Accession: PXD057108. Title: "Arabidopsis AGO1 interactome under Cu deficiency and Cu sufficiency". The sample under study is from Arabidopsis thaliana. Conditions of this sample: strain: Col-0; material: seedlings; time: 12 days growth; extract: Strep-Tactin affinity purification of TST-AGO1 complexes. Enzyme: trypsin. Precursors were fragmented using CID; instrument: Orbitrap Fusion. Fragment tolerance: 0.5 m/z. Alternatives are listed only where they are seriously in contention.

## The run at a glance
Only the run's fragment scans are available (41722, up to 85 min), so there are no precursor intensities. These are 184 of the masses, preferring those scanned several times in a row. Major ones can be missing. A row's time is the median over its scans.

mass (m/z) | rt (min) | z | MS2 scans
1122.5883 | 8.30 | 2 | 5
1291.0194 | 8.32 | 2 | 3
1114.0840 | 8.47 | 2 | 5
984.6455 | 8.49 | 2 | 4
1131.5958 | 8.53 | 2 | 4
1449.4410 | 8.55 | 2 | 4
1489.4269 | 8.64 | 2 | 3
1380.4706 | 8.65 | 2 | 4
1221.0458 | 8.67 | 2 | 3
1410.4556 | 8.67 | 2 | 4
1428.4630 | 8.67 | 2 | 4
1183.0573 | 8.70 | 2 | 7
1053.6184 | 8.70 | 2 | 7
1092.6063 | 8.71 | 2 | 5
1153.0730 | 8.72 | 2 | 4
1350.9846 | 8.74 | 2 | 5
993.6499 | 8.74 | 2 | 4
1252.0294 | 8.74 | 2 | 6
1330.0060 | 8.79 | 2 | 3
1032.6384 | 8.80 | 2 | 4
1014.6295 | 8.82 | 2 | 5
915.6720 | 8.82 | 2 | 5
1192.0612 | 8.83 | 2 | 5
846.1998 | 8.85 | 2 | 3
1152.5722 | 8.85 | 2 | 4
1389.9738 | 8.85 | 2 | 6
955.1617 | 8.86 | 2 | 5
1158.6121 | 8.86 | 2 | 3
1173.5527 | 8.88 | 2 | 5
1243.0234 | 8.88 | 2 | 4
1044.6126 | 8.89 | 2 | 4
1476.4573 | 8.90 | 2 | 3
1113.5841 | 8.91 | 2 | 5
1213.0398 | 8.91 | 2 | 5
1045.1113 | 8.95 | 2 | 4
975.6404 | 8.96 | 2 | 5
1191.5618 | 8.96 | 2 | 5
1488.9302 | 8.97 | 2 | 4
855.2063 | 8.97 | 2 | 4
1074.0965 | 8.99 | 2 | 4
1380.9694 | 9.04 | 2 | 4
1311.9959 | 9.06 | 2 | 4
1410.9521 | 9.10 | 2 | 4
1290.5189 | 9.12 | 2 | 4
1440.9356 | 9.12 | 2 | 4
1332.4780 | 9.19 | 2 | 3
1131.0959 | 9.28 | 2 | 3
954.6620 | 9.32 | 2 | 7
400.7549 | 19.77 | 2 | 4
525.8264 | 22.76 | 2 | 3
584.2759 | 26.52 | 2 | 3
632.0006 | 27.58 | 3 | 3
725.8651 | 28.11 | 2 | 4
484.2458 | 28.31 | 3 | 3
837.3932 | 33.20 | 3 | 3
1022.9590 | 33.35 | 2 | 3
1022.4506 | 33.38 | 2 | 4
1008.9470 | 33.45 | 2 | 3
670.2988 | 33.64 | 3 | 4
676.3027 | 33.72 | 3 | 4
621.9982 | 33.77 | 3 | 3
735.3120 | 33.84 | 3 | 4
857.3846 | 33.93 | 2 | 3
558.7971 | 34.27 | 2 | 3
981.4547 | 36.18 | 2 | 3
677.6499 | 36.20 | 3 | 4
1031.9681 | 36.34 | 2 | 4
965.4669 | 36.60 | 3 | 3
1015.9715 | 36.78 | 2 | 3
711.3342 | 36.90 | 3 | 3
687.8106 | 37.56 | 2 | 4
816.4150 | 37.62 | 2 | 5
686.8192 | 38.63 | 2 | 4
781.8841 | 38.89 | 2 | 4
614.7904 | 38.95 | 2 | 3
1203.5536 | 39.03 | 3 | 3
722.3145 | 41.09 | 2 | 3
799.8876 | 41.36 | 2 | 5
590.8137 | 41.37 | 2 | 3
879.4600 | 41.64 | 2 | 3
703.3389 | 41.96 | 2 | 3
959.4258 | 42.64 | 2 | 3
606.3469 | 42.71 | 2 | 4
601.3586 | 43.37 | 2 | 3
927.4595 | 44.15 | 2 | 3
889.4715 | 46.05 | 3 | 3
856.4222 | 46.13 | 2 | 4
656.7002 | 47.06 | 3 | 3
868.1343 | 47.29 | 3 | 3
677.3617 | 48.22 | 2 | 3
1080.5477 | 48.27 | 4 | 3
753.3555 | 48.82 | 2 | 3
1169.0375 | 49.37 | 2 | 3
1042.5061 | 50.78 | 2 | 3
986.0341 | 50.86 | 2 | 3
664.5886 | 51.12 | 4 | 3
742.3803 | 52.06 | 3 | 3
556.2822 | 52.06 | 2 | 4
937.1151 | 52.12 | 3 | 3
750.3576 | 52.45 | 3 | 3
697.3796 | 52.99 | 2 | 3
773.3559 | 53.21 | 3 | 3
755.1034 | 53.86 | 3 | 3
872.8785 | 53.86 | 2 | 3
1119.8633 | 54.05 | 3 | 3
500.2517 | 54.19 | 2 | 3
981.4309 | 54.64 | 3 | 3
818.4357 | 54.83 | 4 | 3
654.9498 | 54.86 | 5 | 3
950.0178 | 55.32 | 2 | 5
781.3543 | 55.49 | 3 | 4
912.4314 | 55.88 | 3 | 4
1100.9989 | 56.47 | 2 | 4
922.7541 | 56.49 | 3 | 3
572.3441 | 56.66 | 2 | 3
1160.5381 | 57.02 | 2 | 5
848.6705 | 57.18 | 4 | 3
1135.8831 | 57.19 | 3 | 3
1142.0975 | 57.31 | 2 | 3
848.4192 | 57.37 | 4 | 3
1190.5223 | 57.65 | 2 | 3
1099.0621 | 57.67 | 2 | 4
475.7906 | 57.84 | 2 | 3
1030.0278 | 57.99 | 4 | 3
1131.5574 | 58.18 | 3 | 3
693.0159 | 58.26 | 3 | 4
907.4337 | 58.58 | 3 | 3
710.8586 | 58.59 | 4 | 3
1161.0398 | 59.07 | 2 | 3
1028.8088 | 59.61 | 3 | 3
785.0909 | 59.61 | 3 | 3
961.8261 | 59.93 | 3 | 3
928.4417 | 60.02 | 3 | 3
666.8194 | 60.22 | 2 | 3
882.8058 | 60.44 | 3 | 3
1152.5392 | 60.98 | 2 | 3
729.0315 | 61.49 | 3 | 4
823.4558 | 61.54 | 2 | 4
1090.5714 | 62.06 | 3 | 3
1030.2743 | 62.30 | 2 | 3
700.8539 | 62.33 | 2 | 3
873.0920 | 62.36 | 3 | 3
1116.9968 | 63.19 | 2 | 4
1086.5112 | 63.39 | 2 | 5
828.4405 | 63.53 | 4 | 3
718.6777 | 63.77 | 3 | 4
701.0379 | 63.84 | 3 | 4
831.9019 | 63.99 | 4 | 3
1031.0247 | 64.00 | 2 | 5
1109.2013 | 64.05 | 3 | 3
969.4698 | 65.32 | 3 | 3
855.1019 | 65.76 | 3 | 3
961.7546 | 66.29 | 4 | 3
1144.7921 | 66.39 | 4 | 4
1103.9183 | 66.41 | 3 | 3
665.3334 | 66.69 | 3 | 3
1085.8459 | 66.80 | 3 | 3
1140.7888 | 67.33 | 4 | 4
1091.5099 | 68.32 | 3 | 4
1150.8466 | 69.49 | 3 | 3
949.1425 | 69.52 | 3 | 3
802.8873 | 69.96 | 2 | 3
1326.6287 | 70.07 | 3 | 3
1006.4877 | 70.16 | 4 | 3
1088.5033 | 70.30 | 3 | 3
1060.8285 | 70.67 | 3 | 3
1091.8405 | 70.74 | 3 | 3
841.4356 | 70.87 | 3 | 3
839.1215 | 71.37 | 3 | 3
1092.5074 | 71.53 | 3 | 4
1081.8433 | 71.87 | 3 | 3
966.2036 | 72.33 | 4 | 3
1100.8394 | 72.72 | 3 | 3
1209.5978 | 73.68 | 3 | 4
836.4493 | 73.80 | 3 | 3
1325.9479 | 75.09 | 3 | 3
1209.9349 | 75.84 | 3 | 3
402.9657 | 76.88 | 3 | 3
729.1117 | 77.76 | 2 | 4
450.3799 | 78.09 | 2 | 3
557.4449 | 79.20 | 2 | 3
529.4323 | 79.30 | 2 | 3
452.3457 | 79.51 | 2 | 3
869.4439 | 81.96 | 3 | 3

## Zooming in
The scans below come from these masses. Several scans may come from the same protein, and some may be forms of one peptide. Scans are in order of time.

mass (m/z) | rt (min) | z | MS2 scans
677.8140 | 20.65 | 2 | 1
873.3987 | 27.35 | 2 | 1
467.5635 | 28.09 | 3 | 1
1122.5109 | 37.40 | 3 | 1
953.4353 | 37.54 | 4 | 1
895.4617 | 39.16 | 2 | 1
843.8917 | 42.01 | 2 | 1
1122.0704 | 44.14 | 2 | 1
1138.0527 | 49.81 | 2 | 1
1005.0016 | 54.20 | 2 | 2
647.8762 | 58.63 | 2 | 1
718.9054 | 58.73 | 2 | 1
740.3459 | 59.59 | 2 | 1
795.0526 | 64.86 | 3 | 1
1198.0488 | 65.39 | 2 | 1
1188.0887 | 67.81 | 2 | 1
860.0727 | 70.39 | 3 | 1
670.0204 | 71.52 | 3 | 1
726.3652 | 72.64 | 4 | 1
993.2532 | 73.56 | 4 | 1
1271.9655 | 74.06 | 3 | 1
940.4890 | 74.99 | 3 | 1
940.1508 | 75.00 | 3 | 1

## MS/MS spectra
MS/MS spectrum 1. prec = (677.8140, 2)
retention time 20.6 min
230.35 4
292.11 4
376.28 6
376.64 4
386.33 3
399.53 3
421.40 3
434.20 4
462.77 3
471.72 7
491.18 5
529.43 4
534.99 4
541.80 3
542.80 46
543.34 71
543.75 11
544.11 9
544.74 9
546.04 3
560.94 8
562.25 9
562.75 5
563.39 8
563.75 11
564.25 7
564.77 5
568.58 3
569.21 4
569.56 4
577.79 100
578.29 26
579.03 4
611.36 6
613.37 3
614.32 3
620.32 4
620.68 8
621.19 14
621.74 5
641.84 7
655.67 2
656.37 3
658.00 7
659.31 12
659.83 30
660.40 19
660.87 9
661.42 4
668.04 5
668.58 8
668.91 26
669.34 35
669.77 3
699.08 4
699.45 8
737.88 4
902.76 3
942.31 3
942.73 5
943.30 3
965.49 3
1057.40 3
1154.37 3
Peptide matches: {"LSPDQDHQQMR": "high, 99%"}
Annotated peaks: 577.79 -> y9²⁺, 668.91 -> p-H2O²⁺, 621.19 -> y10²⁺, 562.25 -> y4, 699.45 -> y5, 471.72 -> y7²⁺, 434.20 -> y3, 942.31 -> y7, 1057.40 -> y8, 656.37 -> b6, 1154.37 -> y9

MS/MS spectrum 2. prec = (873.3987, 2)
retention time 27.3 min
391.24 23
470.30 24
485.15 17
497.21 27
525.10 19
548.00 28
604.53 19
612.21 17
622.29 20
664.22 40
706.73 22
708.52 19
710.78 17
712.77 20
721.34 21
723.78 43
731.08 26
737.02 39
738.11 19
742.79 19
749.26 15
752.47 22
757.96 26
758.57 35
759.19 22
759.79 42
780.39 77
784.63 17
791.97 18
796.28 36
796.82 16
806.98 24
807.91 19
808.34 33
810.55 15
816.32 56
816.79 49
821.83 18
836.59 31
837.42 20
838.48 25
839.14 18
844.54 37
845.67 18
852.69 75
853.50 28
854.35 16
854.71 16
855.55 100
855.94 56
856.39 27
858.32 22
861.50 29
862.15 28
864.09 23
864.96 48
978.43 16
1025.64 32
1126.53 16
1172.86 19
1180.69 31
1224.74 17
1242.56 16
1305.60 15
Peptide matches: {"GESGPGHVSNFGDSATAR": "high, 99%"}
Annotated peaks: 780.39 -> y16²⁺, 737.02 -> y15²⁺, 808.34 -> b9, 1025.64 -> y10, 721.34 -> b8, 622.29 -> b7, 708.52 -> y14²⁺, 485.15 -> b6, 1126.53 -> b12

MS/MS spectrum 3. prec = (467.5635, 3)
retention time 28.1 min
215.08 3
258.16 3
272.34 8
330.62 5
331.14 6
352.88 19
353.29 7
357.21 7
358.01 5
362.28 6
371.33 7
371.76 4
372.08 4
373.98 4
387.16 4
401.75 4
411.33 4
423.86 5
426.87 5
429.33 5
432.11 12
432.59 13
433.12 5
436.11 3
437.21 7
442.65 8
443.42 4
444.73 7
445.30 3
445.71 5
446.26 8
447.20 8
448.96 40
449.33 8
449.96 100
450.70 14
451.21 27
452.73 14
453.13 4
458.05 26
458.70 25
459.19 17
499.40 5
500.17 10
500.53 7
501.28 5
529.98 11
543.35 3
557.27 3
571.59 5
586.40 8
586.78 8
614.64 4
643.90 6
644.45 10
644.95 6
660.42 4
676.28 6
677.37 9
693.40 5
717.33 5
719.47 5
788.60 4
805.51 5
Peptide matches: {"GGDLRELC(+57.02)NNPR": "fairly high, 90%"}
Annotated peaks: 448.96 -> y11³⁺, 451.21 -> b8²⁺, 529.98 -> y8²⁺, 500.17 -> y4, 272.34 -> y2, 586.78 -> y9²⁺, 660.42 -> y5

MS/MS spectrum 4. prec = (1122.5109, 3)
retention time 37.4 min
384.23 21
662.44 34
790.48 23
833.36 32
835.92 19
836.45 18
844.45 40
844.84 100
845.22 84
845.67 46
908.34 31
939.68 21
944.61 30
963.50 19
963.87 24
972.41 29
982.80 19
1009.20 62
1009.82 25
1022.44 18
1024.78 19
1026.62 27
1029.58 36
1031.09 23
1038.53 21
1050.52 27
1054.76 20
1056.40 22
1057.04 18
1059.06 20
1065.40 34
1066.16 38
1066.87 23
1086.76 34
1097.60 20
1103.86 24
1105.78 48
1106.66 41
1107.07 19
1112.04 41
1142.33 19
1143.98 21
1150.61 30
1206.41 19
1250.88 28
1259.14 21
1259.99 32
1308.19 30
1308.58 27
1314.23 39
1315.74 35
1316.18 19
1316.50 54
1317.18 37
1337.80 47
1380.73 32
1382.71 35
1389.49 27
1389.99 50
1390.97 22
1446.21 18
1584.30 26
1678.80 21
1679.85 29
Peptide matches: {"AETSSLFNSEQNNQQPQTHSSMEKPQFDR": "fairly high, 90%"}
Annotated peaks: 844.84 -> y14²⁺, 1105.78 -> b20-H2O²⁺, 1066.16 -> b10, 1029.58 -> y17²⁺, 1315.74 -> y22²⁺, 1086.76 -> y18²⁺, 908.34 -> y15²⁺, 1308.19 -> b12, 1150.61 -> y19²⁺, 972.41 -> y16²⁺, 1389.49 -> y23²⁺, 1050.52 -> y8

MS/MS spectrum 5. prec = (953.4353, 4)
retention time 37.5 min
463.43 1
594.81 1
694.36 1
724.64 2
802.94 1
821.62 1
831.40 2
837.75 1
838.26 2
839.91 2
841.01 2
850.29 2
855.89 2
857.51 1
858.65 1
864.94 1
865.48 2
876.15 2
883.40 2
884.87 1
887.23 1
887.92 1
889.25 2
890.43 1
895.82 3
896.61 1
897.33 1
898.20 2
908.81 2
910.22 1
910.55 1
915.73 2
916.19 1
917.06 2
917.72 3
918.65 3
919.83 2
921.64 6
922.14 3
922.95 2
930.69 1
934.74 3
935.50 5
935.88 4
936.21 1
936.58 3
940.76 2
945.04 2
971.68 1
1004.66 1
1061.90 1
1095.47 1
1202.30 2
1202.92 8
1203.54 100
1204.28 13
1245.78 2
Peptide matches: no confident match

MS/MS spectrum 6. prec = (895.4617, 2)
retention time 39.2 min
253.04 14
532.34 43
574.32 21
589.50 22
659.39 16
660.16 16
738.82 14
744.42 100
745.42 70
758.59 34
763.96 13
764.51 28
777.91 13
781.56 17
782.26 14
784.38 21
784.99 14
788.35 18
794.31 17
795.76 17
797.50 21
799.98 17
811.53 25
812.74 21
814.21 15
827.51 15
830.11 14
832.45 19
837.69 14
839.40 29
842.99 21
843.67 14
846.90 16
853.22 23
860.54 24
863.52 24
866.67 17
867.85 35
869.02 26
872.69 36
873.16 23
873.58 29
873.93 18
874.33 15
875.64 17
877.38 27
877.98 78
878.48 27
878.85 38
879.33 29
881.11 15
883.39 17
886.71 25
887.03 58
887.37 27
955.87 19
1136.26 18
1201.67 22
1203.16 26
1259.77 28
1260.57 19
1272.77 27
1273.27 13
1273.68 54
Peptide matches: {"EFVAAASELKPDSGVNR": "fairly high, 90%"}
Annotated peaks: 744.42 -> y7, 532.34 -> y5, 872.69 -> y8, 1272.77 -> y12, 886.71 -> p-H2O²⁺, 1201.67 -> y11, 589.50 -> b6

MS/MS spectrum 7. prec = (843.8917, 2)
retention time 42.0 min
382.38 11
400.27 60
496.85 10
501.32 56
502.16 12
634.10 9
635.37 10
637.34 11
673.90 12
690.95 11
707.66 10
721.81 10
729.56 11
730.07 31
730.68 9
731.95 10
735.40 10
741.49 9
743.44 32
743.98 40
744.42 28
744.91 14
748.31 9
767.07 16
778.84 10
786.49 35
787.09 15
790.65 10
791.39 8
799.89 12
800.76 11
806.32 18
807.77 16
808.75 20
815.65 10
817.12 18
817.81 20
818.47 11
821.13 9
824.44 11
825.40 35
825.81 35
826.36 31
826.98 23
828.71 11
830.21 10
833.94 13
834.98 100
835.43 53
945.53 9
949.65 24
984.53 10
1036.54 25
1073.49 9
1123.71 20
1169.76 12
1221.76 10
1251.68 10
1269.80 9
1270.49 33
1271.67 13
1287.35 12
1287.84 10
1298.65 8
Peptide matches: {"QNSSFSSYGDLTPQR": "high, 99%"}
Annotated peaks: 834.98 -> p-H2O²⁺, 400.27 -> y3, 501.32 -> y4, 786.49 -> y7, 1270.49 -> y11, 1036.54 -> y9, 949.65 -> y8, 1123.71 -> y10, 1271.67 -> y11+i, 502.16 -> y4+i, 729.56 -> y6, 1073.49 -> b10

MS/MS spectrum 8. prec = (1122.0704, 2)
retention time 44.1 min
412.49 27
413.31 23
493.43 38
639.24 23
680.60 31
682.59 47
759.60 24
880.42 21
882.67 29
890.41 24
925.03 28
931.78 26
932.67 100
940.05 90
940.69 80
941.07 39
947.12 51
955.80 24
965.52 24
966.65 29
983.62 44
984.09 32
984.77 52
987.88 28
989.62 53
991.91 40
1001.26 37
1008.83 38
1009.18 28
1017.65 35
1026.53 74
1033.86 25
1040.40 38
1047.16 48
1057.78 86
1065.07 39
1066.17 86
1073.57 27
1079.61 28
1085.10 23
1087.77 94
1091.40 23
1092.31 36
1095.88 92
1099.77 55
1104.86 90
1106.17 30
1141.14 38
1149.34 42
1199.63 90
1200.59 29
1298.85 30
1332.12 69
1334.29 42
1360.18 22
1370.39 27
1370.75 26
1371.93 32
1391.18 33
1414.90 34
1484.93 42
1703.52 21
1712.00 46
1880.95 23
Peptide matches: {"NYSPPSIDAVGPIPTKESGASR": "fairly high, 90%"}
Annotated peaks: 932.67 -> y9, 1199.63 -> y12, 940.05 -> y19²⁺, 1026.53 -> b10-H2O, 983.62 -> y20²⁺, 1484.93 -> y15, 991.91 -> b20²⁺, 1065.07 -> y21²⁺, 1298.85 -> y13, 1200.59 -> y12+i, 882.67 -> y18-H2O²⁺, 1073.57 -> a11, 759.60 -> b7

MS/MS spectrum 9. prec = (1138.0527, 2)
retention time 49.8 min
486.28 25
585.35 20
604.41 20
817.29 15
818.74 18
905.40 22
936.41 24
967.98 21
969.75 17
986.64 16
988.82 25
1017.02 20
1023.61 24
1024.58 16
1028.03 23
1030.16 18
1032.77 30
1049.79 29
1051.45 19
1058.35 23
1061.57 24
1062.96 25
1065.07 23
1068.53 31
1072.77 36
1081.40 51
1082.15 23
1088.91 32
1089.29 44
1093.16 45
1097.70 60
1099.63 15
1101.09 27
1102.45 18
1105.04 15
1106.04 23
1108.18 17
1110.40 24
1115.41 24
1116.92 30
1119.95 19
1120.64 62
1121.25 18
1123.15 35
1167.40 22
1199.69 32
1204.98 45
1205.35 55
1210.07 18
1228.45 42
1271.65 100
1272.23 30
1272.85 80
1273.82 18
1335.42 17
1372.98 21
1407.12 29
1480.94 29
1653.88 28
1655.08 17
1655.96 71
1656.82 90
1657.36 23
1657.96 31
Peptide matches: {"QM(+15.99)SGTVPSSIPVSYGSFQGTTK": "low, 60%"}
Annotated peaks: 1271.65 -> y12, 1656.82 -> y16+i, 1655.96 -> y16, 986.64 -> b10-H2O

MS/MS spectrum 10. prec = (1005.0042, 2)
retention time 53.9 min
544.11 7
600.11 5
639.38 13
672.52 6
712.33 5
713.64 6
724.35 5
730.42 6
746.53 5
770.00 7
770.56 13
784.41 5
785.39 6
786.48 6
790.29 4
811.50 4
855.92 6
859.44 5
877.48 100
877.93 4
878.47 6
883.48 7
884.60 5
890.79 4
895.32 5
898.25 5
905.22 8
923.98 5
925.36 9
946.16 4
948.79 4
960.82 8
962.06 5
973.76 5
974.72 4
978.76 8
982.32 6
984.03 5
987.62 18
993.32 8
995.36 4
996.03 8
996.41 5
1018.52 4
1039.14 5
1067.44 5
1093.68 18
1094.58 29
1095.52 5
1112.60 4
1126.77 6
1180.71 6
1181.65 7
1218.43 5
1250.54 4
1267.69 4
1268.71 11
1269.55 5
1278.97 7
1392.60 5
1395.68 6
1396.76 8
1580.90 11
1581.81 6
Peptide matches: {"TVVEGQQSSPILMESFEK": "high, 99%"}
Annotated peaks: 1093.68 -> y9, 770.56 -> y6, 639.38 -> y5, 1580.90 -> y14, 996.03 -> p-H2O²⁺, 905.22 -> y16²⁺, 883.48 -> y7, 1581.81 -> y14+i, 1126.77 -> b11, 1180.71 -> y10, 1395.68 -> y12, 724.35 -> b7-H2O, 884.60 -> y7+i, 811.50 -> b8-H2O, 1267.69 -> y11

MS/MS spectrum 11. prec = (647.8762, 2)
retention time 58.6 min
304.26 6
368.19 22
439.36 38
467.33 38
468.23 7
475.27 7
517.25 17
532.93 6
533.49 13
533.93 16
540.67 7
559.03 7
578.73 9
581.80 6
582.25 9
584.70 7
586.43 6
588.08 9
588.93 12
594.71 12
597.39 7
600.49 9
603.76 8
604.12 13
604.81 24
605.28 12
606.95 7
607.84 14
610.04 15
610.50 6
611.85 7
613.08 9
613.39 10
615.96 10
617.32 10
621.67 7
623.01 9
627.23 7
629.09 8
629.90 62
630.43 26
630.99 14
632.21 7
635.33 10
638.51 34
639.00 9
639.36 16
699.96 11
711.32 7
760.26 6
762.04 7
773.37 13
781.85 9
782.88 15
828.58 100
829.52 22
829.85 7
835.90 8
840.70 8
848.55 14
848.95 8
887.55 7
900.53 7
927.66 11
Peptide matches: {"YGFVPVVVISSK": "fairly high, 90%"}
Annotated peaks: 828.58 -> y8, 467.33 -> b4, 439.36 -> a4, 638.51 -> p-H2O²⁺, 368.19 -> b3, 829.52 -> y8+i, 533.49 -> y5, 927.66 -> y9, 468.23 -> b4+i, 304.26 -> y3-NH3

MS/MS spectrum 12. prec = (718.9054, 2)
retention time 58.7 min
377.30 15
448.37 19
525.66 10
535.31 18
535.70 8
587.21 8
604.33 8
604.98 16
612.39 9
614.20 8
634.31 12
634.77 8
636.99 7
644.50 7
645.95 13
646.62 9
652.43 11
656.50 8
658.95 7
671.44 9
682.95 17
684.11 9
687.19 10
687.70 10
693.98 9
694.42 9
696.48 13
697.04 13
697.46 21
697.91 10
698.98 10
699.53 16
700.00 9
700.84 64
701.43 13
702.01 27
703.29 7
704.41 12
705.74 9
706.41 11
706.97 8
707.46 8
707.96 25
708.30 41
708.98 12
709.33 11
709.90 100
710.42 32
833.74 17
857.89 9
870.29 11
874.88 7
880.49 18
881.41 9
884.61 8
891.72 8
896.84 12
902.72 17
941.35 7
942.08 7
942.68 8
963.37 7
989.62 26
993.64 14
Peptide matches: {"GSTVVLFVVSATEK": "high, 99%"}
Annotated peaks: 709.90 -> p-H2O²⁺, 989.62 -> b10, 448.37 -> y4, 535.31 -> y5, 880.49 -> y8, 377.30 -> y3, 993.64 -> y9, 634.31 -> y6, 704.41 -> b7, 881.41 -> y8+i, 884.61 -> b9-H2O

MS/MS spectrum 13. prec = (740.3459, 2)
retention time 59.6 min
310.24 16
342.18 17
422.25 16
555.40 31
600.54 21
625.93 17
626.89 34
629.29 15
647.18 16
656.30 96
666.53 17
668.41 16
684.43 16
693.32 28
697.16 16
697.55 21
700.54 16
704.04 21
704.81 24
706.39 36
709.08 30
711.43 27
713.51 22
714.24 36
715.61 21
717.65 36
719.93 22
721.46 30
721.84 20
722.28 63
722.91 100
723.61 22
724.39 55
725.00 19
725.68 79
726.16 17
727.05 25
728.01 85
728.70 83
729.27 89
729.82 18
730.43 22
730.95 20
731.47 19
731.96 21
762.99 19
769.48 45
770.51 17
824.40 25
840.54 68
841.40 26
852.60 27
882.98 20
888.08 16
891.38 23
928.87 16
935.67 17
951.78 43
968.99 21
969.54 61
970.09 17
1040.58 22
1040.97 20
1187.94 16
Peptide matches: {"EYFAEAITNMYK": "high, 99%"}
Annotated peaks: 656.30 -> y5, 840.54 -> y7, 969.54 -> y8, 769.48 -> y6, 555.40 -> y4, 693.32 -> b6-H2O, 711.43 -> b6, 841.40 -> y7+i, 824.40 -> b7, 1040.58 -> y9, 770.51 -> y6+i, 422.25 -> b3-H2O, 310.24 -> y2

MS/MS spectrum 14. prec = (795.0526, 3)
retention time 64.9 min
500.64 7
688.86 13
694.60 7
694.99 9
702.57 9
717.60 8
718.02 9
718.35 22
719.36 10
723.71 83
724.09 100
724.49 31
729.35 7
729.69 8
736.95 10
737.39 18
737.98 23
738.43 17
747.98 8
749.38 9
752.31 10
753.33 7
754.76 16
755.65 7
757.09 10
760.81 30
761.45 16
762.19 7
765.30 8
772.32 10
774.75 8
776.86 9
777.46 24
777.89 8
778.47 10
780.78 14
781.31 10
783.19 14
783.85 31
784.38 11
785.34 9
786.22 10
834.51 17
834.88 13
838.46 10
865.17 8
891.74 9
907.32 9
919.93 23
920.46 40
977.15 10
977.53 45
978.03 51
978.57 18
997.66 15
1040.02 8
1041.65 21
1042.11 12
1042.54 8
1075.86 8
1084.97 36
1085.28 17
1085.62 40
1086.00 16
Peptide matches: {"DVSQDGNFGLDIFVC(+57.02)GDQIRK": "fairly high, 90%"}
Annotated peaks: 723.71 -> y19³⁺ or y12-H2O²⁺, 977.53 -> y17²⁺, 1084.97 -> y19²⁺, 760.81 -> y13²⁺, 919.93 -> y16²⁺, 834.51 -> y14²⁺ or b15²⁺, 891.74 -> y15²⁺

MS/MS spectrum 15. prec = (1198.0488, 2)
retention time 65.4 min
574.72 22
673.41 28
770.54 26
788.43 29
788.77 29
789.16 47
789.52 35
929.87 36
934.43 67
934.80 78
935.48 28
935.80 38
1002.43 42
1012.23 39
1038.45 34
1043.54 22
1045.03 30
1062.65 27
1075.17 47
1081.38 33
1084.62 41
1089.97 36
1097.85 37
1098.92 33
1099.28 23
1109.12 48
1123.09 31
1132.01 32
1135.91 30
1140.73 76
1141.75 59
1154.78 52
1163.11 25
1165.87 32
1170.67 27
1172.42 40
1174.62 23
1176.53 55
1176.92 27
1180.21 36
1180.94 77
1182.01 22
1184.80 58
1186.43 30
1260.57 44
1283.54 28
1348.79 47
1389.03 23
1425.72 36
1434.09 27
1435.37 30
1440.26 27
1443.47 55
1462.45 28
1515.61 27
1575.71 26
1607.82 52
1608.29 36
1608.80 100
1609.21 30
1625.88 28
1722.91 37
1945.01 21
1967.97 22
Peptide matches: {"LPSMEDDPYYSYPNLFTSQK": "fairly high, 90%"}
Annotated peaks: 934.80 -> y8, 1184.80 -> y10, 1607.82 -> y13, 1097.85 -> y9, 1722.91 -> y14, 788.43 -> b7, 673.41 -> b6, 770.54 -> b7-H2O

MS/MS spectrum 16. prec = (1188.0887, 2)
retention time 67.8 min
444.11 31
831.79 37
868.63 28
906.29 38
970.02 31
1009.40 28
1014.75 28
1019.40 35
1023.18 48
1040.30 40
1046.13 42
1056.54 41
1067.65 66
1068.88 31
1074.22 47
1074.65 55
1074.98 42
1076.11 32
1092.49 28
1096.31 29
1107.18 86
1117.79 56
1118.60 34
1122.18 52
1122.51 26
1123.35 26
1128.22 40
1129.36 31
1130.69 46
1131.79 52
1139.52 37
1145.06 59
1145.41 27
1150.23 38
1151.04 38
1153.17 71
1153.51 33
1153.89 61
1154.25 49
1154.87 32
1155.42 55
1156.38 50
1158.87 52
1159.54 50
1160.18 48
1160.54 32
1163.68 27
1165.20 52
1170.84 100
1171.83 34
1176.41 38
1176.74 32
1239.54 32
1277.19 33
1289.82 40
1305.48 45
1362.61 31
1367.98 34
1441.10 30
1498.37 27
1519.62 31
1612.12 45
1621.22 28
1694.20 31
Peptide matches: none found

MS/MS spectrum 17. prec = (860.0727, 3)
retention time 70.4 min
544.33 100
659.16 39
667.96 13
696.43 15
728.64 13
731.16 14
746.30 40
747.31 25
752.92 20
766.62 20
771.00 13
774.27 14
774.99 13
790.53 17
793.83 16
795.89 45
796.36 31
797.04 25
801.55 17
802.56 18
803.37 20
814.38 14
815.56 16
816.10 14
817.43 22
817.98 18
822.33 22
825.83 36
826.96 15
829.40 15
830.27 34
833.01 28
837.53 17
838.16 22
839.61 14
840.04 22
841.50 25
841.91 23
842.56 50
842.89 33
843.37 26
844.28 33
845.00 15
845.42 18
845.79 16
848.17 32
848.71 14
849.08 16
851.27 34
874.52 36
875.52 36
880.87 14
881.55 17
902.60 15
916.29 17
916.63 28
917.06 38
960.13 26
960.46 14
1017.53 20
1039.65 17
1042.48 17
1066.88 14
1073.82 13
Peptide matches: {"EYFAEAITNMYKELGASDPSANR via the M+1 peak": "fairly high, 90%"}
Annotated peaks: 544.33 -> y5, 795.89 -> b13²⁺, 746.30 -> y7, 659.16 -> y6, 874.52 -> y9, 916.63 -> b16²⁺, 960.13 -> b17²⁺, 747.31 -> y7+i, 817.43 -> y8, 1017.53 -> b18²⁺, 880.87 -> b15²⁺

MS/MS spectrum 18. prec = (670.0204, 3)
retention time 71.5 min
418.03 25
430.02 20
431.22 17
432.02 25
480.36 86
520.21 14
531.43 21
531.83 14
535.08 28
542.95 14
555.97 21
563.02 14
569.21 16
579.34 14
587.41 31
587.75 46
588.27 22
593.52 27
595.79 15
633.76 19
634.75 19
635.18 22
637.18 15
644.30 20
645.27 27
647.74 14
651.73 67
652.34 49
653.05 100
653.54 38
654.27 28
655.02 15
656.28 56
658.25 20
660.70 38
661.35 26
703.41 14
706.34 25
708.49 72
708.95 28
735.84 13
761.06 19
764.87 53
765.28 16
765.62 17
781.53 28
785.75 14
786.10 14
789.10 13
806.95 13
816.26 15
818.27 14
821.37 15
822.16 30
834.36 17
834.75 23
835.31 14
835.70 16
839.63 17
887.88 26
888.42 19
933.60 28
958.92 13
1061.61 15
Peptide matches: {"C(+57.02)SDLTELQQVQILFVSK": "fairly high, 90%"}
Annotated peaks: 480.36 -> y4, 708.49 -> b12²⁺, 651.73 -> b11²⁺ or y11²⁺, 764.87 -> b13²⁺, 587.75 -> b10²⁺, 933.60 -> y8, 593.52 -> y5, 706.34 -> b6 or y6, 834.75 -> y7, 531.43 -> y9²⁺, 1061.61 -> y9

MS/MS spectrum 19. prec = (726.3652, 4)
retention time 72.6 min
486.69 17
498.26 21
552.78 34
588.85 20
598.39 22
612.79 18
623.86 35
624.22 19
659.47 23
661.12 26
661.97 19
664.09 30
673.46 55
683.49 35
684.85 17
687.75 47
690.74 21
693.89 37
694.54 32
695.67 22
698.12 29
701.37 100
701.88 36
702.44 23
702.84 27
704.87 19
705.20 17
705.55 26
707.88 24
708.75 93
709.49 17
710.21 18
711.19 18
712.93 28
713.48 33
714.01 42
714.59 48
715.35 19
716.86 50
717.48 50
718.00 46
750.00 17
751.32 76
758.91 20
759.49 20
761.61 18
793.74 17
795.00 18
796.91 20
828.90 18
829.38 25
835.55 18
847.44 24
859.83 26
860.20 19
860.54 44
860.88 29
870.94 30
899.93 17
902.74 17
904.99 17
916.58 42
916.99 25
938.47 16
Peptide matches: {"KISDGDLQDVLMAAQAAADSAERAASAAR": "fairly high, 90%"}
Annotated peaks: 916.58 -> y19²⁺, 693.89 -> b13²⁺, 859.83 -> y18²⁺, 659.47 -> y14²⁺, 758.91 -> y16²⁺, 828.90 -> b16²⁺, 899.93 -> b18²⁺

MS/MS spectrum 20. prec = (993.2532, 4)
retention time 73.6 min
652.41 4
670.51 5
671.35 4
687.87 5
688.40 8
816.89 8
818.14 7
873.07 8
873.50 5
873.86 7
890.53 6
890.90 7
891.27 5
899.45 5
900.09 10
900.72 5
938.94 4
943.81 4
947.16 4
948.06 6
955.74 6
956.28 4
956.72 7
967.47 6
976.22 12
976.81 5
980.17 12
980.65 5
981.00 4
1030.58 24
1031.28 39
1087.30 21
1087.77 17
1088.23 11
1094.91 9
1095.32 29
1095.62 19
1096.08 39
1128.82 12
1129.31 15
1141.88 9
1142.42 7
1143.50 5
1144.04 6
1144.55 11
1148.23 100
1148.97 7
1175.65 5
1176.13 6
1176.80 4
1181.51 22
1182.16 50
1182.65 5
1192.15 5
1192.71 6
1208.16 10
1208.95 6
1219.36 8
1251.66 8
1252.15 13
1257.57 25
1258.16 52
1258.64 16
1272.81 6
Peptide matches: {"TVDLTGTPDQISKAEQLITDVLQEAEAGNTAGSGGGGGRR": "fairly high, 90%"}
Annotated peaks: 1257.57 -> y38³⁺, 1030.58 -> y22²⁺, 1181.51 -> y36³⁺, 1087.30 -> y23²⁺, 980.17 -> y21²⁺, 1128.82 -> y34³⁺, 873.07 -> y19²⁺, 688.40 -> b7

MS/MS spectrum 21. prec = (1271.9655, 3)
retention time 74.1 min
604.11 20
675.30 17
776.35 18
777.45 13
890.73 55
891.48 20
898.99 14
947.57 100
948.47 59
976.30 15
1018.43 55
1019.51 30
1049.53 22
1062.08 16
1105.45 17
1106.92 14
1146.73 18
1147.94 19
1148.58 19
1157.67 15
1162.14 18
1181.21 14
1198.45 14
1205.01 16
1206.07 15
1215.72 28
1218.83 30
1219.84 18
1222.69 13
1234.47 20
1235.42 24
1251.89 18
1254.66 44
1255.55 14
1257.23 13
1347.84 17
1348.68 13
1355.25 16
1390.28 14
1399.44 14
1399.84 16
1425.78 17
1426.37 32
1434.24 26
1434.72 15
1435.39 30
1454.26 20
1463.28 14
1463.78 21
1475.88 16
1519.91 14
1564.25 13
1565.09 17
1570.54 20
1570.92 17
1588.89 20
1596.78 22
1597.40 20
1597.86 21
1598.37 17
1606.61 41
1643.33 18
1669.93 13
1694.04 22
Peptide matches: {"TVDLTGTPDQISKAEQLITDVLQEAEAGNTAGSGGGGGR": "fairly high, 90%"}
Annotated peaks: 947.57 -> y12, 948.47 -> y12+i, 890.73 -> y11, 1018.43 -> y13, 1019.51 -> y13+i, 1218.83 -> y15, 1434.24 -> b27²⁺, 1234.47 -> b23²⁺, 1570.54 -> b30²⁺, 1588.89 -> y18, 776.35 -> y10, 1219.84 -> y15+i, 1347.84 -> y16, 675.30 -> y9, 1475.88 -> y17, 1519.91 -> b29²⁺, 1348.68 -> y16+i, 1564.25 -> y32²⁺

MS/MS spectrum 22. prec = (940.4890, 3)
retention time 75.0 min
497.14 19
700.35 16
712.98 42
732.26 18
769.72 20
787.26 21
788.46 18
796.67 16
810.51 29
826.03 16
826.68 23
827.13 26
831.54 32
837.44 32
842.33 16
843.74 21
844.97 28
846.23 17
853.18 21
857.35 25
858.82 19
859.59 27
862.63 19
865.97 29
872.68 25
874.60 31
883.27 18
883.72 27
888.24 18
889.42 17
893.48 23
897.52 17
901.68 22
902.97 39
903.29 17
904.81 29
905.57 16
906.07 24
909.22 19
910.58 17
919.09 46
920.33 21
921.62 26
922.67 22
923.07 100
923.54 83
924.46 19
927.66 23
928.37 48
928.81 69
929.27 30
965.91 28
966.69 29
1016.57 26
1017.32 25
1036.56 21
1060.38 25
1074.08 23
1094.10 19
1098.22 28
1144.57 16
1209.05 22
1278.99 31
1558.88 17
Peptide matches: {"NTGNDGGGSGGVVTTVLSMLLTGGSAIGGLR via the M+1 peak": "low, 55%"}
Annotated peaks: 923.54 -> y19²⁺, 965.91 -> b21²⁺, 1016.57 -> b22²⁺, 857.35 -> b11-NH3, 1209.05 -> b27²⁺, 787.26 -> y9 or b18²⁺, 853.18 -> b19²⁺, 732.26 -> a9

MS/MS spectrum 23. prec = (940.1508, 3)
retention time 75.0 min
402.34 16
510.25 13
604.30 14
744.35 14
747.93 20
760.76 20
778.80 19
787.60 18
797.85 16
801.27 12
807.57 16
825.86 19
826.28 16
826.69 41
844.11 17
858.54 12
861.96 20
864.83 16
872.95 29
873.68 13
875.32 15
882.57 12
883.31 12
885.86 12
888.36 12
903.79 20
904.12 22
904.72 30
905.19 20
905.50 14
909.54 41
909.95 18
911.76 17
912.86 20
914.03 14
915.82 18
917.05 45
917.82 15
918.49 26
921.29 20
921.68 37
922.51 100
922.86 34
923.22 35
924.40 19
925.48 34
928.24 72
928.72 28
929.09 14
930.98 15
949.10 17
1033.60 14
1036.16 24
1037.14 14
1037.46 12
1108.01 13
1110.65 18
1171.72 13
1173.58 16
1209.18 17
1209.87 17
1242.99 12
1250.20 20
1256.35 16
Peptide matches: {"NTGNDGGGSGGVVTTVLSMLLTGGSAIGGLR": "low, 60%"}
Annotated peaks: 909.54 -> b20²⁺, 923.22 -> y19²⁺, 787.60 -> b18²⁺ or y9, 1209.18 -> b27²⁺, 1173.58 -> b14, 402.34 -> y4, 888.36 -> y10

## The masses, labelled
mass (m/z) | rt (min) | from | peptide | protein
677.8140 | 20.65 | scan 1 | LSPDQDHQQMR | ISTL1
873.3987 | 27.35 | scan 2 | GESGPGHVSNFGDSATAR | At3g12130
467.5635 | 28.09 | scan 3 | GGDLRELC(+57.02)NNPR | LACS6
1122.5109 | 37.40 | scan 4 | AETSSLFNSEQNNQQPQTHSSMEKPQFDR | ISTL1
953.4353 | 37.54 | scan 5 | unassigned | -
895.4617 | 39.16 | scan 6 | EFVAAASELKPDSGVNR | ISTL1
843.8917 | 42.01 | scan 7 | QNSSFSSYGDLTPQR | ISTL1
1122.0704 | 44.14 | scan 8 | NYSPPSIDAVGPIPTKESGASR | ISTL1
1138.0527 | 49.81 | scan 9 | QM(+15.99)SGTVPSSIPVSYGSFQGTTK (uncertain) | K Homology domain-containing protein (A0A5S9X187), if the peptide is right
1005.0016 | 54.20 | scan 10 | TVVEGQQSSPILMESFEK | ISTL1
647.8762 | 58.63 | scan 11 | YGFVPVVVISSK | CYP71B28
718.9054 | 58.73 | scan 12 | GSTVVLFVVSATEK | PPD6
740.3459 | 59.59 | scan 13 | EYFAEAITNMYK | LACS6
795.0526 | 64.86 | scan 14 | DVSQDGNFGLDIFVC(+57.02)GDQIRK | aspartate-semialdehyde dehydrogenase (Q9LQU9)
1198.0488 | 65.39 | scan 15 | LPSMEDDPYYSYPNLFTSQK | ISTL1
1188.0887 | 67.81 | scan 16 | unassigned | -
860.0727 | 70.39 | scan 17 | EYFAEAITNMYKELGASDPSANR via the M+1 peak | LACS6
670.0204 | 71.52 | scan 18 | C(+57.02)SDLTELQQVQILFVSK | ISTL1
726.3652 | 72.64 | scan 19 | KISDGDLQDVLMAAQAAADSAERAASAAR | ISTL1
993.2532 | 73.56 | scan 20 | TVDLTGTPDQISKAEQLITDVLQEAEAGNTAGSGGGGGRR | K Homology domain-containing protein (A0A5S9X187)
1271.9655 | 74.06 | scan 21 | TVDLTGTPDQISKAEQLITDVLQEAEAGNTAGSGGGGGR | K Homology domain-containing protein (A0A5S9X187)
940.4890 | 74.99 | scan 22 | NTGNDGGGSGGVVTTVLSMLLTGGSAIGGLR via the M+1 peak (uncertain) | AMC1, if the peptide is right
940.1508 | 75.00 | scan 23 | NTGNDGGGSGGVVTTVLSMLLTGGSAIGGLR (uncertain) | AMC1, if the peptide is right

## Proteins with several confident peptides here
- Scans 1, 4, 6, 7, 8, 10, 15, 18 and 19: 9 peptides of Regulator of Vps4 activity in the MVB pathway protein (ISTL1, F4HUX0). These scans cover residues 116-132, 136-152, 336-353, 355-376, 381-409, 468-511 and 599-629 of its 649 residues.
- Scans 3, 13 and 17: 3 peptides of Long chain acyl-CoA synthetase 6, peroxisomal (LACS6, Q8LPS1). These scans cover residues 612-623 and 677-699 of its 701 residues.
- Scans 20 and 21: 2 peptides of K Homology domain-containing protein (C24_LOCUS8841, A0A5S9X187). These scans cover residues 183-222 of its 637 residues. Scan 9 may belong here too.